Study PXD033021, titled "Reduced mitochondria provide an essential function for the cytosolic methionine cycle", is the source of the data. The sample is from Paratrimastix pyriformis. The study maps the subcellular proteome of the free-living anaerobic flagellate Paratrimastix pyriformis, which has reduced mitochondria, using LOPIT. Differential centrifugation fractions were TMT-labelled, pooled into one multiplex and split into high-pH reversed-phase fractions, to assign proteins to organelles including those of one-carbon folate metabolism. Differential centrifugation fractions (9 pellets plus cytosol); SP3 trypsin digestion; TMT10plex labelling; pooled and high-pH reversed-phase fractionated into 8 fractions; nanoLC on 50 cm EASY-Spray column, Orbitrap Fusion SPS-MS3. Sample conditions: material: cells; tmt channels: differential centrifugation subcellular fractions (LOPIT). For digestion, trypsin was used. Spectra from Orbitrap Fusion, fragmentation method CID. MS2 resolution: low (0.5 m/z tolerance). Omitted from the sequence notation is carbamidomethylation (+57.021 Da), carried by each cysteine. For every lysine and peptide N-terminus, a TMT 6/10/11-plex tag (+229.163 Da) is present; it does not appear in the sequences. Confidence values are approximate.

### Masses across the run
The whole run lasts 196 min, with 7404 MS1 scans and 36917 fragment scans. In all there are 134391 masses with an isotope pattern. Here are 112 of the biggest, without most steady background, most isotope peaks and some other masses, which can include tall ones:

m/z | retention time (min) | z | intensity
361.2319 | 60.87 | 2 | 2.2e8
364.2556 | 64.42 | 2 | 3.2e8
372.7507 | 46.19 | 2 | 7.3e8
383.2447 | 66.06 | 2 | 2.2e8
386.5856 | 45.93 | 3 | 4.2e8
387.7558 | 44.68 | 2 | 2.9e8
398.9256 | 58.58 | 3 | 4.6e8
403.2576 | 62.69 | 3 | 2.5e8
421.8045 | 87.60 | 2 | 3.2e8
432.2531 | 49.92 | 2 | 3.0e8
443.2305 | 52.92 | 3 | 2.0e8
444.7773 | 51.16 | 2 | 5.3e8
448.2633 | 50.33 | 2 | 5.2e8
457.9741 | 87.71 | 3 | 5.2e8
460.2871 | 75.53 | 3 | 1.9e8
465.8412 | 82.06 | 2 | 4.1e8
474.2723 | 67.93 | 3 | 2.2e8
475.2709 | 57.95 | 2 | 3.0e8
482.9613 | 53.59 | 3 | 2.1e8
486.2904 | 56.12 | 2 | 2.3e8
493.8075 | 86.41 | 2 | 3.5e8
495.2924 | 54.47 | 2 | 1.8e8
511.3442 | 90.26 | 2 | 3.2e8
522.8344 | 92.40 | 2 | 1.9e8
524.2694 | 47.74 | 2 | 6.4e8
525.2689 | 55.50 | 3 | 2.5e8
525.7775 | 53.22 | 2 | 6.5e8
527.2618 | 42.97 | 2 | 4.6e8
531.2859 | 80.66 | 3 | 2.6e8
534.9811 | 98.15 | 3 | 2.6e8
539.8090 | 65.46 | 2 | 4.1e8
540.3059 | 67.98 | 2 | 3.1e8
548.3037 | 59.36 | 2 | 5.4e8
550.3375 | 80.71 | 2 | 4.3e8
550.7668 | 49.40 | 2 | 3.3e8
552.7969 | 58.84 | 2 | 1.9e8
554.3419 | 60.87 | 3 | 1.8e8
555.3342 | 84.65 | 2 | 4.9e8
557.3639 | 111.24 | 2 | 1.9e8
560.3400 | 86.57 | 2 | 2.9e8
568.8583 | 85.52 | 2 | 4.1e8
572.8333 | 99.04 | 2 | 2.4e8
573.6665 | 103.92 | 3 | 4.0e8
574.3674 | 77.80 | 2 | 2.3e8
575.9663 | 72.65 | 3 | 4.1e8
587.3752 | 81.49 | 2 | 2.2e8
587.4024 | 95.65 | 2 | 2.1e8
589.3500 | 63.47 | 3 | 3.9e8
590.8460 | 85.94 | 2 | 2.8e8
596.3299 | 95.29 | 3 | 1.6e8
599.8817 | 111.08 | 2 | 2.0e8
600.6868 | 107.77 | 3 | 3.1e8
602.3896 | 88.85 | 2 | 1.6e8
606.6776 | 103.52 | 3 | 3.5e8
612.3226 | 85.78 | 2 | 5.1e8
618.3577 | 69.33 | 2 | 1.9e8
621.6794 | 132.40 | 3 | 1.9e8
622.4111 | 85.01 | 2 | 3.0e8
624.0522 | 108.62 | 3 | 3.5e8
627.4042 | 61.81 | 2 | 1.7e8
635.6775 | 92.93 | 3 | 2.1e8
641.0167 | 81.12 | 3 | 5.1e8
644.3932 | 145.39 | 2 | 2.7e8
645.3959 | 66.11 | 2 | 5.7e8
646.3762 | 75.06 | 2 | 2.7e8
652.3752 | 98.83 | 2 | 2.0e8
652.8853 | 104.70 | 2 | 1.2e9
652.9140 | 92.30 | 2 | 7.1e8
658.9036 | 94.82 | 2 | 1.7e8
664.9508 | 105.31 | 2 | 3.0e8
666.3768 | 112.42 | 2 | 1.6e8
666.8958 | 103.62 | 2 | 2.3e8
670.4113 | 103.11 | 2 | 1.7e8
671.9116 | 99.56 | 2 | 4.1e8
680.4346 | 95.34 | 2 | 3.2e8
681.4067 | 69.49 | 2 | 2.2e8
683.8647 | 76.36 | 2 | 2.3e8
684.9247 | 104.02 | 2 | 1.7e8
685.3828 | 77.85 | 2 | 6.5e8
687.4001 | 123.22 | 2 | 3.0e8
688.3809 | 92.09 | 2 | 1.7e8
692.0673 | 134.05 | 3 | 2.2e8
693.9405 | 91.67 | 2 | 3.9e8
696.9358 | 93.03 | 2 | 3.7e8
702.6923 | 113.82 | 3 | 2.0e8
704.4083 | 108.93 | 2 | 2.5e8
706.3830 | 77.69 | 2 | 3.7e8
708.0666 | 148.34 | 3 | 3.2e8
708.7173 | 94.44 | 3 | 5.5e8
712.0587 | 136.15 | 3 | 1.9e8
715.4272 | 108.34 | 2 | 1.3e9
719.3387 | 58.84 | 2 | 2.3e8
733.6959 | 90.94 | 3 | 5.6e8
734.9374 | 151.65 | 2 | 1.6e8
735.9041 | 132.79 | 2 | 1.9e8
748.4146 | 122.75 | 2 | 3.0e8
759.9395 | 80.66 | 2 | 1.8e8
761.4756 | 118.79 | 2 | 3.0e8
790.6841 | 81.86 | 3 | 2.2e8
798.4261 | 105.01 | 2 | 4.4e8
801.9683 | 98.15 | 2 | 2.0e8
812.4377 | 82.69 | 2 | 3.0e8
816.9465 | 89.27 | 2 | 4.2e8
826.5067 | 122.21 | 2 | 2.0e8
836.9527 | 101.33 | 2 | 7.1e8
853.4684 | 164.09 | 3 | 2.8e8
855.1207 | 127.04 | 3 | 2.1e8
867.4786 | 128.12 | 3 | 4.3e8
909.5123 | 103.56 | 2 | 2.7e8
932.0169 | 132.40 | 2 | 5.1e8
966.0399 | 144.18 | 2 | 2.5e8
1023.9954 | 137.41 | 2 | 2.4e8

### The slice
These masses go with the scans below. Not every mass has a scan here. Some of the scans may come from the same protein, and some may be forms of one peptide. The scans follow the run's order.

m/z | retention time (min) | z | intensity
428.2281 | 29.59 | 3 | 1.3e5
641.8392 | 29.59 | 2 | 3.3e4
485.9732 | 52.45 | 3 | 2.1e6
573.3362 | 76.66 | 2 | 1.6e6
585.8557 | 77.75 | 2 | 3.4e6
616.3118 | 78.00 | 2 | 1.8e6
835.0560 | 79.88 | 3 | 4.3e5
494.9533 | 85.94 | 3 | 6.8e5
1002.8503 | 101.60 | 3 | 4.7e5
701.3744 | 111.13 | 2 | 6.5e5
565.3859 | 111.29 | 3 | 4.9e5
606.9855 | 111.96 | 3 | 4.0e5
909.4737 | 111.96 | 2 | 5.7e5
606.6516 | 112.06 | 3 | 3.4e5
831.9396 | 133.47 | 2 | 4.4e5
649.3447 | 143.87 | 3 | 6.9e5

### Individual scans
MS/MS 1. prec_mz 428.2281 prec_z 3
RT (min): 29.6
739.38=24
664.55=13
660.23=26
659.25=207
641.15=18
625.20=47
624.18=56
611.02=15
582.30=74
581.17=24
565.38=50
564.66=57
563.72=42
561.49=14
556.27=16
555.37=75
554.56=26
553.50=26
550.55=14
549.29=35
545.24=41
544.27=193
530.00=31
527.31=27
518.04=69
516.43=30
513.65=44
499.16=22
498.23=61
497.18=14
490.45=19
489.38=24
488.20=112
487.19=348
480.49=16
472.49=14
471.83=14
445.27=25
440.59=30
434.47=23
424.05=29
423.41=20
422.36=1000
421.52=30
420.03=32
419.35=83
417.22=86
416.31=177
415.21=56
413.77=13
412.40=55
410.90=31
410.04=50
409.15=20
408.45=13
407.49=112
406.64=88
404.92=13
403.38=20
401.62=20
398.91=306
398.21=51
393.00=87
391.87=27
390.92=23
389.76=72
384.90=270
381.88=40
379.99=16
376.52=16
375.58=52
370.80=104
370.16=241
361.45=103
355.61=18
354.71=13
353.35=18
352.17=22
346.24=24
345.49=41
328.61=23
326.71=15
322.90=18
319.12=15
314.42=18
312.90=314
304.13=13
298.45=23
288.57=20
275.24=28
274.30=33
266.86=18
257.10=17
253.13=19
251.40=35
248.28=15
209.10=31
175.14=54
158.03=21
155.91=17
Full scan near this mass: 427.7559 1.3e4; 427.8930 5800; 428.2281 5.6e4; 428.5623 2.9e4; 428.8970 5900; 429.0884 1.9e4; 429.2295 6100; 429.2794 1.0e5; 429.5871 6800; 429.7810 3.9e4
Suggested sequence: GQEDHAQLR
Confidence: firm
Also possible: none found
From: Uncharacterized protein (PAPYR_1356, A0ABQ8UTL2)
Fragment matches:
- 175.14: y1
- 312.90: y5^2
- 370.16: y6^2
- 398.91: b5^2
- 415.21: b2
- 416.31: y3
- 422.36: prec-H2O^3
- 487.19: y4
- 488.20: y4+i
- 544.27: b3
- 545.24: b3+i
- 659.25: b4
- 660.23: b4+i
- 739.38: y6

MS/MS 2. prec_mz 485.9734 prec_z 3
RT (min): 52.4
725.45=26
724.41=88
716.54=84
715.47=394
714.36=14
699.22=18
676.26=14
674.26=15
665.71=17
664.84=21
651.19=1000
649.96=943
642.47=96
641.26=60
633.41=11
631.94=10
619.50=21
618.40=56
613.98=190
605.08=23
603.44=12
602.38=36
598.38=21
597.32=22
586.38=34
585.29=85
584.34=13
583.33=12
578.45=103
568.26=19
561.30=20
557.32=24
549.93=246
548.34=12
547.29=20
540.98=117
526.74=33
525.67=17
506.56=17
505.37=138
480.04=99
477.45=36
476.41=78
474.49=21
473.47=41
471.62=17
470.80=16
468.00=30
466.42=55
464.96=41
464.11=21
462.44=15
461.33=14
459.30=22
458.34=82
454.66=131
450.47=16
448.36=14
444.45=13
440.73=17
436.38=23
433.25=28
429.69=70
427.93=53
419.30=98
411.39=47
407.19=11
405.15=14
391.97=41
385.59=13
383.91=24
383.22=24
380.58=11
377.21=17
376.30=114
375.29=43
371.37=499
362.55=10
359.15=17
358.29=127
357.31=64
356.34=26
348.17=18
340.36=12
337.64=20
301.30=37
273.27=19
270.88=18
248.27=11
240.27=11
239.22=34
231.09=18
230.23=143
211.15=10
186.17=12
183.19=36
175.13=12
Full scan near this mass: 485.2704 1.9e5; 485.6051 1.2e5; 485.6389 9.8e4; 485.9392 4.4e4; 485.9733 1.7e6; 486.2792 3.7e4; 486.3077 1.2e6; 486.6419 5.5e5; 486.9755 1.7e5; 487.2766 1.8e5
Suggested sequence: AGQVRPIEK
Confidence: firm
Also possible: none found
From: Uncharacterized protein (PAPYR_671, A0ABQ8UVR6)
Fragment matches:
- 301.30: b1
- 358.29: b2 or y4^2
- 371.37: b5^2
- 376.30: y1
- 377.21: y1+i
- 436.38: y5^2
- 458.34: a3
- 476.41: b7^2
- 480.04: prec-H2O^3
- 505.37: y2
- 506.56: y2+i
- 540.98: b8^2 or y7-H2O^2
- 549.93: y7^2
- 578.45: y8^2
- 585.29: b4
- 586.38: b4+i
- 618.40: y3
- 619.50: y3+i
- 715.47: y4
- 716.54: y4+i
- 724.41: b5-NH3
- 725.45: b5-NH3+i

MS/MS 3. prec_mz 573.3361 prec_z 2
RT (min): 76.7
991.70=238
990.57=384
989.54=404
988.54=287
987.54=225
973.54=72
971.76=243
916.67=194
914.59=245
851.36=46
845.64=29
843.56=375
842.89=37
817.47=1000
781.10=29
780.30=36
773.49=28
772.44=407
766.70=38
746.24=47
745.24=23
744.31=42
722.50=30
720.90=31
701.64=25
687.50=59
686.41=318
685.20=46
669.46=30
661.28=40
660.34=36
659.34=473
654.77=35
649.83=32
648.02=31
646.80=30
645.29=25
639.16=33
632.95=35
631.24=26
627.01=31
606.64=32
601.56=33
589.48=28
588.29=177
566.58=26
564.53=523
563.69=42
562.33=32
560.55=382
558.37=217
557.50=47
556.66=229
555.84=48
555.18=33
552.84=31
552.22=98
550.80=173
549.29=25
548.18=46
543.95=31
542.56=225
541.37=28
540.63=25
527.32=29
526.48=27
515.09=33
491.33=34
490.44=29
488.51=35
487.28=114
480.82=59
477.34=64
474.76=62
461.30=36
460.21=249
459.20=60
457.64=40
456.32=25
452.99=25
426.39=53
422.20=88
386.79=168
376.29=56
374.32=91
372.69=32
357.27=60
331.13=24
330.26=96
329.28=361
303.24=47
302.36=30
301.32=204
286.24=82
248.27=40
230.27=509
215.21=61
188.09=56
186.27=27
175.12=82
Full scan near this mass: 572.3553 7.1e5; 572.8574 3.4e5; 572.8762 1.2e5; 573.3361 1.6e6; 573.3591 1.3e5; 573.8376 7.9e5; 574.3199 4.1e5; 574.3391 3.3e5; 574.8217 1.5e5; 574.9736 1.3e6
Suggested sequence: VMQAIAAGR
Confidence: firm
Also possible: none found
From: Uncharacterized protein (PAPYR_671, A0ABQ8UVR6)
Fragment matches:
- 175.12: y1
- 286.24: y3-NH3
- 301.32: a1
- 303.24: y3
- 329.28: b1
- 357.27: y4-NH3
- 374.32: y4
- 460.21: b2
- 461.30: b2+i
- 487.28: y5
- 541.37: y6-NH3
- 558.37: y6
- 560.55: a3
- 564.53: prec-H2O^2
- 588.29: b3
- 589.48: b3+i
- 659.34: b4
- 660.34: b4+i
- 686.41: y7
- 687.50: y7+i
- 772.44: b5
- 773.49: b5+i
- 817.47: y8
- 843.56: b6
- 914.59: b7

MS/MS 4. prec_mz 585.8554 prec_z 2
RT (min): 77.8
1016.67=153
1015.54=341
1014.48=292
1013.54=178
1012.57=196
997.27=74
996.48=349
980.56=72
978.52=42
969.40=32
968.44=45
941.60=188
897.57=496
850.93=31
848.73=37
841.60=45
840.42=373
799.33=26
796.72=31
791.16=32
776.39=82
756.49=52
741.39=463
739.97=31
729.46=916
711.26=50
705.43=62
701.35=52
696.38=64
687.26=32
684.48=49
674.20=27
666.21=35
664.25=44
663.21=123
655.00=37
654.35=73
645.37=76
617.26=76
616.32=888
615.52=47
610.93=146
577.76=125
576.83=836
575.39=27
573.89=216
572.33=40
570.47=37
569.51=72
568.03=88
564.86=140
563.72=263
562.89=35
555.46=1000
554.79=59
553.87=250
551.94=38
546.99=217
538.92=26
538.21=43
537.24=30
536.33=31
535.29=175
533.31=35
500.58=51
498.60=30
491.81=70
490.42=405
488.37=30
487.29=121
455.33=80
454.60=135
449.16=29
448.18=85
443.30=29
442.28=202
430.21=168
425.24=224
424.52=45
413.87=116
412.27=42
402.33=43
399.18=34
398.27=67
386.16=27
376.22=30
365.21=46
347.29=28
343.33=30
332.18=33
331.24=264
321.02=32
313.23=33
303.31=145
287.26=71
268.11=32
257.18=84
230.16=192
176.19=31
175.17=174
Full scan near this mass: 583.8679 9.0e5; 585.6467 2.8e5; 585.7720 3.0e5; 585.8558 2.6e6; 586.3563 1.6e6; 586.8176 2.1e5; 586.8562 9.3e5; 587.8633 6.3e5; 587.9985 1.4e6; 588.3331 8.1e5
Suggested sequence: TVGELPAVR
Confidence: firm
Also possible: none found
From: Uncharacterized protein (PAPYR_671, A0ABQ8UVR6)
Fragment matches:
- 175.17: y1
- 257.18: y2-NH3
- 303.31: a1
- 331.24: b1
- 402.33: a2
- 412.27: b2-H2O
- 425.24: y4-NH3
- 430.21: b2
- 442.28: y4
- 443.30: y4+i
- 487.29: b3
- 488.37: b3+i
- 555.46: y5
- 576.83: prec-H2O^2
- 616.32: b4
- 617.26: b4+i
- 684.48: y6
- 729.46: b5
- 741.39: y7
- 840.42: y8
- 841.60: y8+i
- 897.57: b7
- 978.52: b8-H2O
- 996.48: b8

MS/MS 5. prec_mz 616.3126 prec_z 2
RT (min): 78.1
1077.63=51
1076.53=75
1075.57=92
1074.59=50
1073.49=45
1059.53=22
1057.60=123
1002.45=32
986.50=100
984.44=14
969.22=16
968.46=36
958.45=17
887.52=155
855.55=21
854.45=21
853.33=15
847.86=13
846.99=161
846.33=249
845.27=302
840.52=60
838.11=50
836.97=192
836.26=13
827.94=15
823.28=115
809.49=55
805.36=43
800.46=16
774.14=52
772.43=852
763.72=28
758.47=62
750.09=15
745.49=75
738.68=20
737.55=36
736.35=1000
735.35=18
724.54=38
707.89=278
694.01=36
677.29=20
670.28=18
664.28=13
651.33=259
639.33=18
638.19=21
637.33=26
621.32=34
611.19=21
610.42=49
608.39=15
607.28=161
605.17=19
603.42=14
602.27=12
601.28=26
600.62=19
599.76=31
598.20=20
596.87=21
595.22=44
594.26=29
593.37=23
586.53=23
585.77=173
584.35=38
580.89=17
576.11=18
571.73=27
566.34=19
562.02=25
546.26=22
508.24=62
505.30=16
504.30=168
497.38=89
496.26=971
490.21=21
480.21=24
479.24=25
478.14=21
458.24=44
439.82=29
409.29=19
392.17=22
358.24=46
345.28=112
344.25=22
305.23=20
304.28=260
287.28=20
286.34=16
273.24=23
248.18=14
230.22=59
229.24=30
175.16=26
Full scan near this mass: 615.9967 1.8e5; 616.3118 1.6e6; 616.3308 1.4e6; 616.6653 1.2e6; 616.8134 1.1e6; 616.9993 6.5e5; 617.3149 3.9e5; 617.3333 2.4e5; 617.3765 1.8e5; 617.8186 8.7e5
Suggested sequence: DYLDSYAR
Confidence: firm
Also possible: none found
From: Uncharacterized protein (PAPYR_671, A0ABQ8UVR6)
Fragment matches:
- 175.16: y1
- 229.24: y2-NH3
- 345.28: b1
- 392.17: y3-NH3
- 479.24: y4-NH3
- 490.21: b2-H2O
- 496.26: y4
- 497.38: y4+i
- 508.24: b2
- 594.26: y5-NH3
- 607.28: prec-H2O^2
- 621.32: b3
- 736.35: b4
- 737.55: b4+i
- 805.36: b5-H2O
- 823.28: b5
- 887.52: y7
- 968.46: b6-H2O
- 986.50: b6
- 1057.60: b7

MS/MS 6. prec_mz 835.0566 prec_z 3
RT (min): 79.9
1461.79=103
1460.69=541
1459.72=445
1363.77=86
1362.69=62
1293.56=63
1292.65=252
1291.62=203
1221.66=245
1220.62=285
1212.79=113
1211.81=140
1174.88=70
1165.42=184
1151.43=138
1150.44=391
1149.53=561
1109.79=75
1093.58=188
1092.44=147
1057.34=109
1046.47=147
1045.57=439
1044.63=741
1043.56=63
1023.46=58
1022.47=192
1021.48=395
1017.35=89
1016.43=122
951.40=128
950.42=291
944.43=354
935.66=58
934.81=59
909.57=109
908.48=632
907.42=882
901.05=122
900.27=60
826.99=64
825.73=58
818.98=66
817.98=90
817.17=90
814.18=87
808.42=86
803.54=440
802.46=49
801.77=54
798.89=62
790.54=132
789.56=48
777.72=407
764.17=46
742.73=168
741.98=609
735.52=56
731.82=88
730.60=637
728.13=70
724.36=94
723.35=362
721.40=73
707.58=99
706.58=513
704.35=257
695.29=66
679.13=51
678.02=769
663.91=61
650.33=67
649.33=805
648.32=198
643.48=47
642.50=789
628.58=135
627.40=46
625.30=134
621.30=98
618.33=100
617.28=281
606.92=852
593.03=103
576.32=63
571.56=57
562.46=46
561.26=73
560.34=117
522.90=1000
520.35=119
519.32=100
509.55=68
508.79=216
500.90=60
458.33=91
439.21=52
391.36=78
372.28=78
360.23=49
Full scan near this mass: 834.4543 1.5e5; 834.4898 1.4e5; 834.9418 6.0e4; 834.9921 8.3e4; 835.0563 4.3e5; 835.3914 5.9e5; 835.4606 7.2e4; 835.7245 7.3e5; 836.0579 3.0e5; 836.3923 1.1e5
Suggested sequence: GECFIAHPAAAGAADMSPESER
Confidence: firm
Also possible: none found
From: Uncharacterized protein (PAPYR_671, A0ABQ8UVR6)
Fragment matches:
- 391.36: y3
- 520.35: y4
- 522.90: b7^2
- 576.32: b3
- 606.92: b9^2
- 617.28: y5
- 618.33: y5+i
- 642.50: b10^2
- 678.02: b11^2
- 704.35: y6
- 706.58: b12^2
- 721.40: y15-H2O^2
- 723.35: b4
- 724.36: b4+i
- 730.60: y15^2
- 741.98: b13^2
- 777.72: b14^2
- 798.89: y16^2
- 808.42: a5
- 907.42: b6
- 908.48: b6+i
- 944.43: b17^2
- 950.42: y8
- 951.40: y8+i
- 1021.48: y9
- 1022.47: y9+i
- 1044.63: y20^2 or b7
- 1057.34: b19^2
- 1092.44: y10
- 1149.53: y11
- 1150.44: y11+i
- 1165.42: b21^2
- 1220.62: y12
- 1221.66: y12+i
- 1291.62: y13
- 1362.69: y14
- 1459.72: y15

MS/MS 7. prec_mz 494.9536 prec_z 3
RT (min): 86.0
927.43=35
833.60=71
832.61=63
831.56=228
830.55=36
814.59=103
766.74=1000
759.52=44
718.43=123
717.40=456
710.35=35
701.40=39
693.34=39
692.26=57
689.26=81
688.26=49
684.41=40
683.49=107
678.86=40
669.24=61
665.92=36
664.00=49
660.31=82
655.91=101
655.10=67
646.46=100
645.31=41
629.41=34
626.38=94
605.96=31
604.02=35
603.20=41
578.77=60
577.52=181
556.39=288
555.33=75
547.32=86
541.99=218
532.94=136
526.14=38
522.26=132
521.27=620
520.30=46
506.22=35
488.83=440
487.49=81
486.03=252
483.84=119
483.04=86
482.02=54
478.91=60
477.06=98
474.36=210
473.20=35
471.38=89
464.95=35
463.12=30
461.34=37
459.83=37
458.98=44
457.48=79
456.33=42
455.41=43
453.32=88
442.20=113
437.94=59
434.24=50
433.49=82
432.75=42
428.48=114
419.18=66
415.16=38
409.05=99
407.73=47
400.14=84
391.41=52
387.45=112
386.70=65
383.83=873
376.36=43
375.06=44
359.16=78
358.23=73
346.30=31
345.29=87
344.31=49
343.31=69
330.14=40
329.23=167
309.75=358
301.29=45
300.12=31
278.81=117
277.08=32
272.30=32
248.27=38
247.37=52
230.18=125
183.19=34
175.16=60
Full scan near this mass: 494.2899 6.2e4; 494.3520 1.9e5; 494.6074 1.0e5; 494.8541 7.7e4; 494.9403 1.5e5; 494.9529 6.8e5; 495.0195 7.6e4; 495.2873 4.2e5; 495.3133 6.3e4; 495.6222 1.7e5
Suggested sequence: QYPVPIHMIR
Confidence: firm
Also possible: none found
From: tRNA-dihydrouridine(16/17) synthase [NAD(P)(+)] (PAPYR_6234, A0ABQ8UJJ8)
Fragment matches:
- 175.16: y1
- 278.81: y4^2
- 309.75: b3^2
- 358.23: b1
- 383.83: y6^2
- 433.49: y7^2
- 521.27: b2
- 522.26: b2+i
- 532.94: b7^2
- 556.39: y4
- 717.40: b4
- 718.43: b4+i
- 766.74: y6
- 814.59: b5

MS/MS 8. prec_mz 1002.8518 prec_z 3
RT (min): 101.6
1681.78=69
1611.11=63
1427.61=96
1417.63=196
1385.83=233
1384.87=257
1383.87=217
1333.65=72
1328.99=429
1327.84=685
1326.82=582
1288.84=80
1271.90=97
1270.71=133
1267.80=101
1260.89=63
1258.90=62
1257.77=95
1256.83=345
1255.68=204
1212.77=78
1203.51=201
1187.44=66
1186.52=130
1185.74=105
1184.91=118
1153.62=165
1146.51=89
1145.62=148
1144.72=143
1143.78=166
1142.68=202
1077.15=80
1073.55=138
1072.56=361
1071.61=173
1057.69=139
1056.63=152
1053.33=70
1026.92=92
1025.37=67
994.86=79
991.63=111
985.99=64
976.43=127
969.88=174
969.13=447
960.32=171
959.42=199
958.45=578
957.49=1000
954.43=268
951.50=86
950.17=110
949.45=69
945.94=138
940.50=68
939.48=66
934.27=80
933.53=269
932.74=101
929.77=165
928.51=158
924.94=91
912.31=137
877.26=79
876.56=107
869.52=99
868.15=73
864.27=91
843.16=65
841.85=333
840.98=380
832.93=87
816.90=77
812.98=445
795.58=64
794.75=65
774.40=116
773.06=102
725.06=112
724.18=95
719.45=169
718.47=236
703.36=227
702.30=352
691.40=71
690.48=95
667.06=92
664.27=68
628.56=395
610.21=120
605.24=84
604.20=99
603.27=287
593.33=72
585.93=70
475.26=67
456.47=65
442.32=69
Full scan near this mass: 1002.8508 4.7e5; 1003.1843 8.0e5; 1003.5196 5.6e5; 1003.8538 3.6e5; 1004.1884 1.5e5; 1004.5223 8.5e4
Suggested sequence: FVQNPLQQAAGPQQQANPSAVQDNAR
Confidence: firm
Also possible: none found
From: Polycystic kidney disease 2 (PAPYR_6083, A0ABQ8UG74)
Fragment matches:
- 475.26: y4
- 603.27: y5
- 604.20: y5+i
- 628.56: b9^2
- 690.48: a4
- 702.30: y6
- 718.47: b4
- 840.98: y16^2
- 876.56: y17^2
- 912.31: y18^2
- 928.51: b6
- 939.48: y9-H2O
- 940.50: y9-NH3
- 957.49: y9
- 958.45: y9+i
- 976.43: y19^2
- 1056.63: b7
- 1071.61: y10
- 1142.68: y11
- 1143.78: y11+i
- 1255.68: b9
- 1270.71: y12
- 1271.90: y12+i
- 1326.82: b10
- 1383.87: b11

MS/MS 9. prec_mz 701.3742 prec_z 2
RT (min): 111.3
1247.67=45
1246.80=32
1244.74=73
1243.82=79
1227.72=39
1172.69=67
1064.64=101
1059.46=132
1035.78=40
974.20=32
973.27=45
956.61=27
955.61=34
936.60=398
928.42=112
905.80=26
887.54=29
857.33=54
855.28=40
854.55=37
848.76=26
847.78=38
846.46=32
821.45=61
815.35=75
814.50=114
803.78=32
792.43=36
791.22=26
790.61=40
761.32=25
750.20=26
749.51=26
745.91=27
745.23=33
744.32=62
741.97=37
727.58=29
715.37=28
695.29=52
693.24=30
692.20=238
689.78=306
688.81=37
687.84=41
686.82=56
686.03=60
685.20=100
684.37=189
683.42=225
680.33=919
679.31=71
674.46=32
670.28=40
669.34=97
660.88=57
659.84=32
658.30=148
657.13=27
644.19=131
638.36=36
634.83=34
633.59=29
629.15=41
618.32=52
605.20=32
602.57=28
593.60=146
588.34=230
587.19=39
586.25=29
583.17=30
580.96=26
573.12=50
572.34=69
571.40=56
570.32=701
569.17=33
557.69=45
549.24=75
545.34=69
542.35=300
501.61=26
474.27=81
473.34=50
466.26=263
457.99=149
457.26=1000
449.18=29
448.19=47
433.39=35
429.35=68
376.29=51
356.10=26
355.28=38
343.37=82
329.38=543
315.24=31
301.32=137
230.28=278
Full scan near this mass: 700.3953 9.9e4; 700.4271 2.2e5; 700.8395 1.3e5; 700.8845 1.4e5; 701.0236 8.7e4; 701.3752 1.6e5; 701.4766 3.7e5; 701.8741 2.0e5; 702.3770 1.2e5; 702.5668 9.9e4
Suggested sequence: LMALYDQYR
Confidence: firm
Also possible: none found
From: Serine/threonine-protein kinase CTR1 (PAPYR_3744, A0ABQ8ULF4)
Fragment matches:
- 315.24: a1
- 343.37: b1
- 466.26: y3
- 474.27: b2
- 545.34: b3
- 658.30: b4
- 692.20: prec-H2O^2
- 744.32: y5
- 745.23: y5+i
- 821.45: b5
- 928.42: y7
- 936.60: b6
- 1059.46: y8
- 1064.64: b7
- 1227.72: b8

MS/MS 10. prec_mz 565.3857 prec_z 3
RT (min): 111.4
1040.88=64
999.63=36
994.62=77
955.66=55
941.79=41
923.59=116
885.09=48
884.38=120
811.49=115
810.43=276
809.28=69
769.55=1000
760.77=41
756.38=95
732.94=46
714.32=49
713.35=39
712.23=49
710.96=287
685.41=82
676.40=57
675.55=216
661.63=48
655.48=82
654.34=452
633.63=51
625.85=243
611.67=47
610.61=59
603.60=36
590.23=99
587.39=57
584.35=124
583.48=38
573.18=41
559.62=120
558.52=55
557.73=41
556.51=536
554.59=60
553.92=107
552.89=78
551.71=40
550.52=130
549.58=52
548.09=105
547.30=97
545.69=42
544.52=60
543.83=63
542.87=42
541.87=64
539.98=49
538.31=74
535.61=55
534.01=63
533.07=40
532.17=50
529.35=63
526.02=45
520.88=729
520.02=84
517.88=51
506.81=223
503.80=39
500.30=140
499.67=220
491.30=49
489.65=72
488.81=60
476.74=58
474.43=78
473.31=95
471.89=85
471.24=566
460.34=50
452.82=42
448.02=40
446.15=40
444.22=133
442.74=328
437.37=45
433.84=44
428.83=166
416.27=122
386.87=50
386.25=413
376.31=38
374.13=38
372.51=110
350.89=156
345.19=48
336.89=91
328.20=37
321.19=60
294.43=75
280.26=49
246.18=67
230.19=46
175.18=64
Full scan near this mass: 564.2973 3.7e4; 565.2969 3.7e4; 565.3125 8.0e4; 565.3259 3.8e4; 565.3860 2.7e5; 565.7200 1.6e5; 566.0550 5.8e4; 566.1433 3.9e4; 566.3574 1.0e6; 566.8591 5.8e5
Suggested sequence: KLAIGVPLVAVR
Confidence: firm
Also possible: none found
From: Uncharacterized protein (PAPYR_671, A0ABQ8UVR6)
Fragment matches:
- 345.19: y3
- 350.89: b2^2
- 386.25: b3^2
- 442.74: b4^2
- 444.22: y4
- 471.24: b5^2
- 520.88: b6^2
- 559.62: prec-H2O^3
- 587.39: b1
- 625.85: b8^2
- 654.34: y6
- 655.48: y6+i
- 675.55: b9^2
- 710.96: b10^2
- 810.43: y8
- 811.49: y8+i
- 923.59: y9 or b5-H2O
- 994.62: y10

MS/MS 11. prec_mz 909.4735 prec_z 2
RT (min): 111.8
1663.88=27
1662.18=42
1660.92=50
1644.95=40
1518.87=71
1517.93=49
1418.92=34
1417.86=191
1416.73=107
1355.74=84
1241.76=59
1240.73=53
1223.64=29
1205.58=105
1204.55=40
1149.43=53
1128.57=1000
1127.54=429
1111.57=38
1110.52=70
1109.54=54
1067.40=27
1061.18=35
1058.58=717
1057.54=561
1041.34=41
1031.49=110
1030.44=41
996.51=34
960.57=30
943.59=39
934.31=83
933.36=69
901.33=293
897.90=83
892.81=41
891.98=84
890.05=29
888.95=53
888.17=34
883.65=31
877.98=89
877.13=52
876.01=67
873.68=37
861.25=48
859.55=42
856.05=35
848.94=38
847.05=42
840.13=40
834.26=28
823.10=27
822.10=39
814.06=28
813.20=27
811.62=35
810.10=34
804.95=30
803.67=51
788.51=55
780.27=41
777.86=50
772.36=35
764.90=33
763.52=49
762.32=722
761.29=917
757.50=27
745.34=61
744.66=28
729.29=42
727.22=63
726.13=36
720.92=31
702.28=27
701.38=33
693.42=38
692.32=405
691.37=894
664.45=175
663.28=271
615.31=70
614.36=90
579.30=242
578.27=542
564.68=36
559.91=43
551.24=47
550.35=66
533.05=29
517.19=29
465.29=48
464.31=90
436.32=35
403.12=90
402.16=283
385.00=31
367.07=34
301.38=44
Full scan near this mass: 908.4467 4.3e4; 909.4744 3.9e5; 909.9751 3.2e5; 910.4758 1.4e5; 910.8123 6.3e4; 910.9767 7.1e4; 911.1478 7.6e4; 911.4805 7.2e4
Suggested sequence: AYNLPPGDFPDINR
Confidence: firm
Also possible: none found
From: Spectrin beta chain (PAPYR_6314, A0ABQ8UGY5)
Fragment matches:
- 402.16: y3
- 403.12: y3+i
- 436.32: a2
- 464.31: b2
- 517.19: y4
- 550.35: a3
- 578.27: b3
- 579.30: b3+i
- 614.36: y5
- 663.28: a4
- 691.37: b4
- 692.32: b4+i
- 761.29: y6
- 788.51: b5
- 901.33: prec-NH3^2
- 933.36: y8
- 1030.44: y9
- 1057.54: b8
- 1109.54: y10-H2O
- 1110.52: y10-NH3
- 1111.57: y10-NH3+i
- 1127.54: y10
- 1204.55: b9
- 1223.64: y11-NH3
- 1240.73: y11
- 1416.73: b11

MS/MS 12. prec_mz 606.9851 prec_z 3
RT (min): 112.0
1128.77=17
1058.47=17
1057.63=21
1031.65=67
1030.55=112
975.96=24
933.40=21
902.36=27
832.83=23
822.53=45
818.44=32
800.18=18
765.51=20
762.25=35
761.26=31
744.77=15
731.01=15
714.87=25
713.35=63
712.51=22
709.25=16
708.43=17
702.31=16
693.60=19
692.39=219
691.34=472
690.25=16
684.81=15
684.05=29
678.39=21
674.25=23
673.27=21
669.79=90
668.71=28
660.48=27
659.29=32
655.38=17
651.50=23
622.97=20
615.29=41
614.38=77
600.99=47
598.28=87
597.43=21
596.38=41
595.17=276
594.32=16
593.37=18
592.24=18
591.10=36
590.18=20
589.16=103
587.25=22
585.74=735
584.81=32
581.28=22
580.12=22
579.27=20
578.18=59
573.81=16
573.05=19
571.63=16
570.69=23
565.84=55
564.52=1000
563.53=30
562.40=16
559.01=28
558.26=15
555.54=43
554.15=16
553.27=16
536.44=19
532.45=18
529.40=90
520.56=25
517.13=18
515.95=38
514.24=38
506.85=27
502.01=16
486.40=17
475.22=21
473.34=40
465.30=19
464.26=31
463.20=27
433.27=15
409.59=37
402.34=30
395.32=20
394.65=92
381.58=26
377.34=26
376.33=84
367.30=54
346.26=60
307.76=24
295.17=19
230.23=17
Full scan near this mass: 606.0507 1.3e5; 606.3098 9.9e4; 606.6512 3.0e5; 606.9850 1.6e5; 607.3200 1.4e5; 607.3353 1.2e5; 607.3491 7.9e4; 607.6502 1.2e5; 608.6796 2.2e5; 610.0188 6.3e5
Suggested sequence: AYNLPPGDFPDINR as its M+1 isotope
Confidence: firm
Also possible: none found
From: Spectrin beta chain (PAPYR_6314, A0ABQ8UGY5)
Fragment matches:
- 394.65: b5^2
- 402.34: y3
- 464.26: b2
- 515.95: y9^2
- 529.40: b8^2
- 564.52: y10^2
- 578.18: b3
- 579.27: b3+i
- 614.38: y5
- 615.29: y5+i
- 691.34: b4
- 692.39: b4+i
- 761.26: y6
- 933.40: y8
- 1030.55: y9
- 1031.65: y9+i
- 1057.63: b8
- 1058.47: b8+i

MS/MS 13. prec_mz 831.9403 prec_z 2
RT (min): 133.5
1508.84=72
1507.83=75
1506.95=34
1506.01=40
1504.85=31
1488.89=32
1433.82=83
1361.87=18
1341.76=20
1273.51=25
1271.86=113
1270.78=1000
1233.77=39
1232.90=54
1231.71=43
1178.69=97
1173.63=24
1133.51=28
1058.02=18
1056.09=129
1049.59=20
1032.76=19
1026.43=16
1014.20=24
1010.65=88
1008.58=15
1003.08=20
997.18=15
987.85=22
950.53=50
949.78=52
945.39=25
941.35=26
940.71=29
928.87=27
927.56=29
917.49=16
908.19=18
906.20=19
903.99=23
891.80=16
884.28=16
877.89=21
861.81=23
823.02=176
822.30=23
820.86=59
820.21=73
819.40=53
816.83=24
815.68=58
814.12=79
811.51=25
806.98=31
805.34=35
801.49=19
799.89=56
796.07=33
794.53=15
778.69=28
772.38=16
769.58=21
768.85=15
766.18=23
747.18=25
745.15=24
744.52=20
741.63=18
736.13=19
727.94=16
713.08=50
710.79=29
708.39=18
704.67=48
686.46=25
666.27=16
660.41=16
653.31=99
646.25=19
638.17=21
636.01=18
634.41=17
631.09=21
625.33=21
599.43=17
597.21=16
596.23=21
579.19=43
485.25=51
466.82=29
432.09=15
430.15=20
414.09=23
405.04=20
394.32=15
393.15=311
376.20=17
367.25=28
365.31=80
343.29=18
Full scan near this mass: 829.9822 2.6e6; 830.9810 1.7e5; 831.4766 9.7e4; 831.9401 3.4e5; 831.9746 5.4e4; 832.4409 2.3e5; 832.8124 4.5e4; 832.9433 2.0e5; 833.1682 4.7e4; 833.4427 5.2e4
Suggested sequence: YPYPSLVEYFR
Confidence: firm
Also possible: none found
From: Uncharacterized protein (PAPYR_5247, A0ABQ8UNR4)
Fragment matches:
- 365.31: a1
- 393.15: b1
- 394.32: b1+i
- 485.25: y3
- 596.23: y4-H2O
- 625.33: a3
- 653.31: b3
- 819.40: b5-H2O
- 823.02: prec-H2O^2
- 1010.65: y8
- 1049.59: b7
- 1173.63: y9
- 1178.69: b8
- 1270.78: y10
- 1271.86: y10+i
- 1341.76: b9
- 1488.89: b10

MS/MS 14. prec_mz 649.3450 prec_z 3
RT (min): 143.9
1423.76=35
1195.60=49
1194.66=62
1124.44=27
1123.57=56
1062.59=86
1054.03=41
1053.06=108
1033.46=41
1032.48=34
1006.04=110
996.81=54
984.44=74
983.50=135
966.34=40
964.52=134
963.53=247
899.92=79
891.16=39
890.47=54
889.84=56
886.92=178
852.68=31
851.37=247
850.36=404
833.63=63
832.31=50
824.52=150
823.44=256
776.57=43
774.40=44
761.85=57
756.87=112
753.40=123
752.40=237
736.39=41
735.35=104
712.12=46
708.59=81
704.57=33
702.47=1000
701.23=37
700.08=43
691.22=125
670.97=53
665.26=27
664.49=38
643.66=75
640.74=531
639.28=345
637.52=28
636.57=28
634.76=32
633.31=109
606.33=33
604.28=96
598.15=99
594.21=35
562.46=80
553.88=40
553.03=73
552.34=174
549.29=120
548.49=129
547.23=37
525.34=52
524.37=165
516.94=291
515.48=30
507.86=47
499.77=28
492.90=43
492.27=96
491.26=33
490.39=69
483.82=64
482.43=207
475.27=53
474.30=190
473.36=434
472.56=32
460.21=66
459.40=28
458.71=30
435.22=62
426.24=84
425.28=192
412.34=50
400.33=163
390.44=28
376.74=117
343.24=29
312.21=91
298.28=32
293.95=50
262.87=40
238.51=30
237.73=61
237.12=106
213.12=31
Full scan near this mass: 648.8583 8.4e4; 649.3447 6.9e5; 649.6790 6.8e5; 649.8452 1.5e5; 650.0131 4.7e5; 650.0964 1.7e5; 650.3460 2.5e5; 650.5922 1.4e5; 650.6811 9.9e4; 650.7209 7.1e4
Suggested sequence: LFGGMDLCALDVLHR
Confidence: firm
Also possible: none found
From: Synapsin Ia (PAPYR_9103, A0ABQ8U993)
Fragment matches:
- 213.12: y3^2
- 312.21: y2
- 343.24: b1
- 376.74: y6^2
- 412.34: y7^2
- 425.28: y3
- 473.36: b7-H2O^2
- 482.43: b7^2
- 490.39: b2
- 492.27: y8^2
- 524.37: y4
- 525.34: y4+i
- 547.23: b3
- 562.46: b8^2
- 604.28: b4
- 606.33: y10^2
- 639.28: y5
- 735.35: b5
- 736.39: b5+i
- 752.40: y6
- 753.40: y6+i
- 823.44: y7
- 824.52: y7+i
- 850.36: b6
- 851.37: b6+i
- 886.92: b14^2
- 963.53: b7
- 964.52: b7+i
- 983.50: y8
- 984.44: y8+i
- 1123.57: b8
- 1124.44: b8+i
- 1194.66: b9
- 1195.60: b9+i

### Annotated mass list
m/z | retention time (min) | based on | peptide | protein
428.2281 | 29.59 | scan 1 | GQEDHAQLR | Uncharacterized protein (A0ABQ8UTL2)
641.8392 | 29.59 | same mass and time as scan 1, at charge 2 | GQEDHAQLR | Uncharacterized protein (A0ABQ8UTL2)
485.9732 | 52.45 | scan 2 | AGQVRPIEK | Uncharacterized protein (A0ABQ8UVR6)
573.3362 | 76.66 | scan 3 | VMQAIAAGR | Uncharacterized protein (A0ABQ8UVR6)
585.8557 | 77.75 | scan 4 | TVGELPAVR | Uncharacterized protein (A0ABQ8UVR6)
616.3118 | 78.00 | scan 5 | DYLDSYAR | Uncharacterized protein (A0ABQ8UVR6)
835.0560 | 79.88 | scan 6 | GECFIAHPAAAGAADMSPESER | Uncharacterized protein (A0ABQ8UVR6)
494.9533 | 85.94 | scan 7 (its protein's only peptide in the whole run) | QYPVPIHMIR | tRNA-dihydrouridine(16/17) synthase [NAD(P)(+)] (A0ABQ8UJJ8) (rests on one peptide)
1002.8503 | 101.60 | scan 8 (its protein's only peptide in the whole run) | FVQNPLQQAAGPQQQANPSAVQDNAR | Polycystic kidney disease 2 (A0ABQ8UG74) (rests on one peptide)
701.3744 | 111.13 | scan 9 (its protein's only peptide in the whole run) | LMALYDQYR | Serine/threonine-protein kinase CTR1 (A0ABQ8ULF4) (rests on one peptide)
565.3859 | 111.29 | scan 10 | KLAIGVPLVAVR | Uncharacterized protein (A0ABQ8UVR6)
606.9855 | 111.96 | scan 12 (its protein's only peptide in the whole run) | AYNLPPGDFPDINR as its M+1 isotope | Spectrin beta chain (A0ABQ8UGY5) (rests on one peptide)
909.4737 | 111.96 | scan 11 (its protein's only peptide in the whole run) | AYNLPPGDFPDINR | Spectrin beta chain (A0ABQ8UGY5) (rests on one peptide)
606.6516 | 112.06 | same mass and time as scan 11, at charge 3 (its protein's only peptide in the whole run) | AYNLPPGDFPDINR | Spectrin beta chain (A0ABQ8UGY5) (rests on one peptide)
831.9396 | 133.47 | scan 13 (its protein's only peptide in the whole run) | YPYPSLVEYFR | Uncharacterized protein (A0ABQ8UNR4) (rests on one peptide)
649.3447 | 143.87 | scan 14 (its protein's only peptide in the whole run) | LFGGMDLCALDVLHR | Synapsin Ia (A0ABQ8U993) (rests on one peptide)

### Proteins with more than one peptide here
- Scans 2, 3, 4, 5, 6 and 10: 6 peptides of Uncharacterized protein (PAPYR_671, A0ABQ8UVR6). These scans cover residues 82-90, 95-106, 158-174, 288-309 and 342-350 of its 353 residues.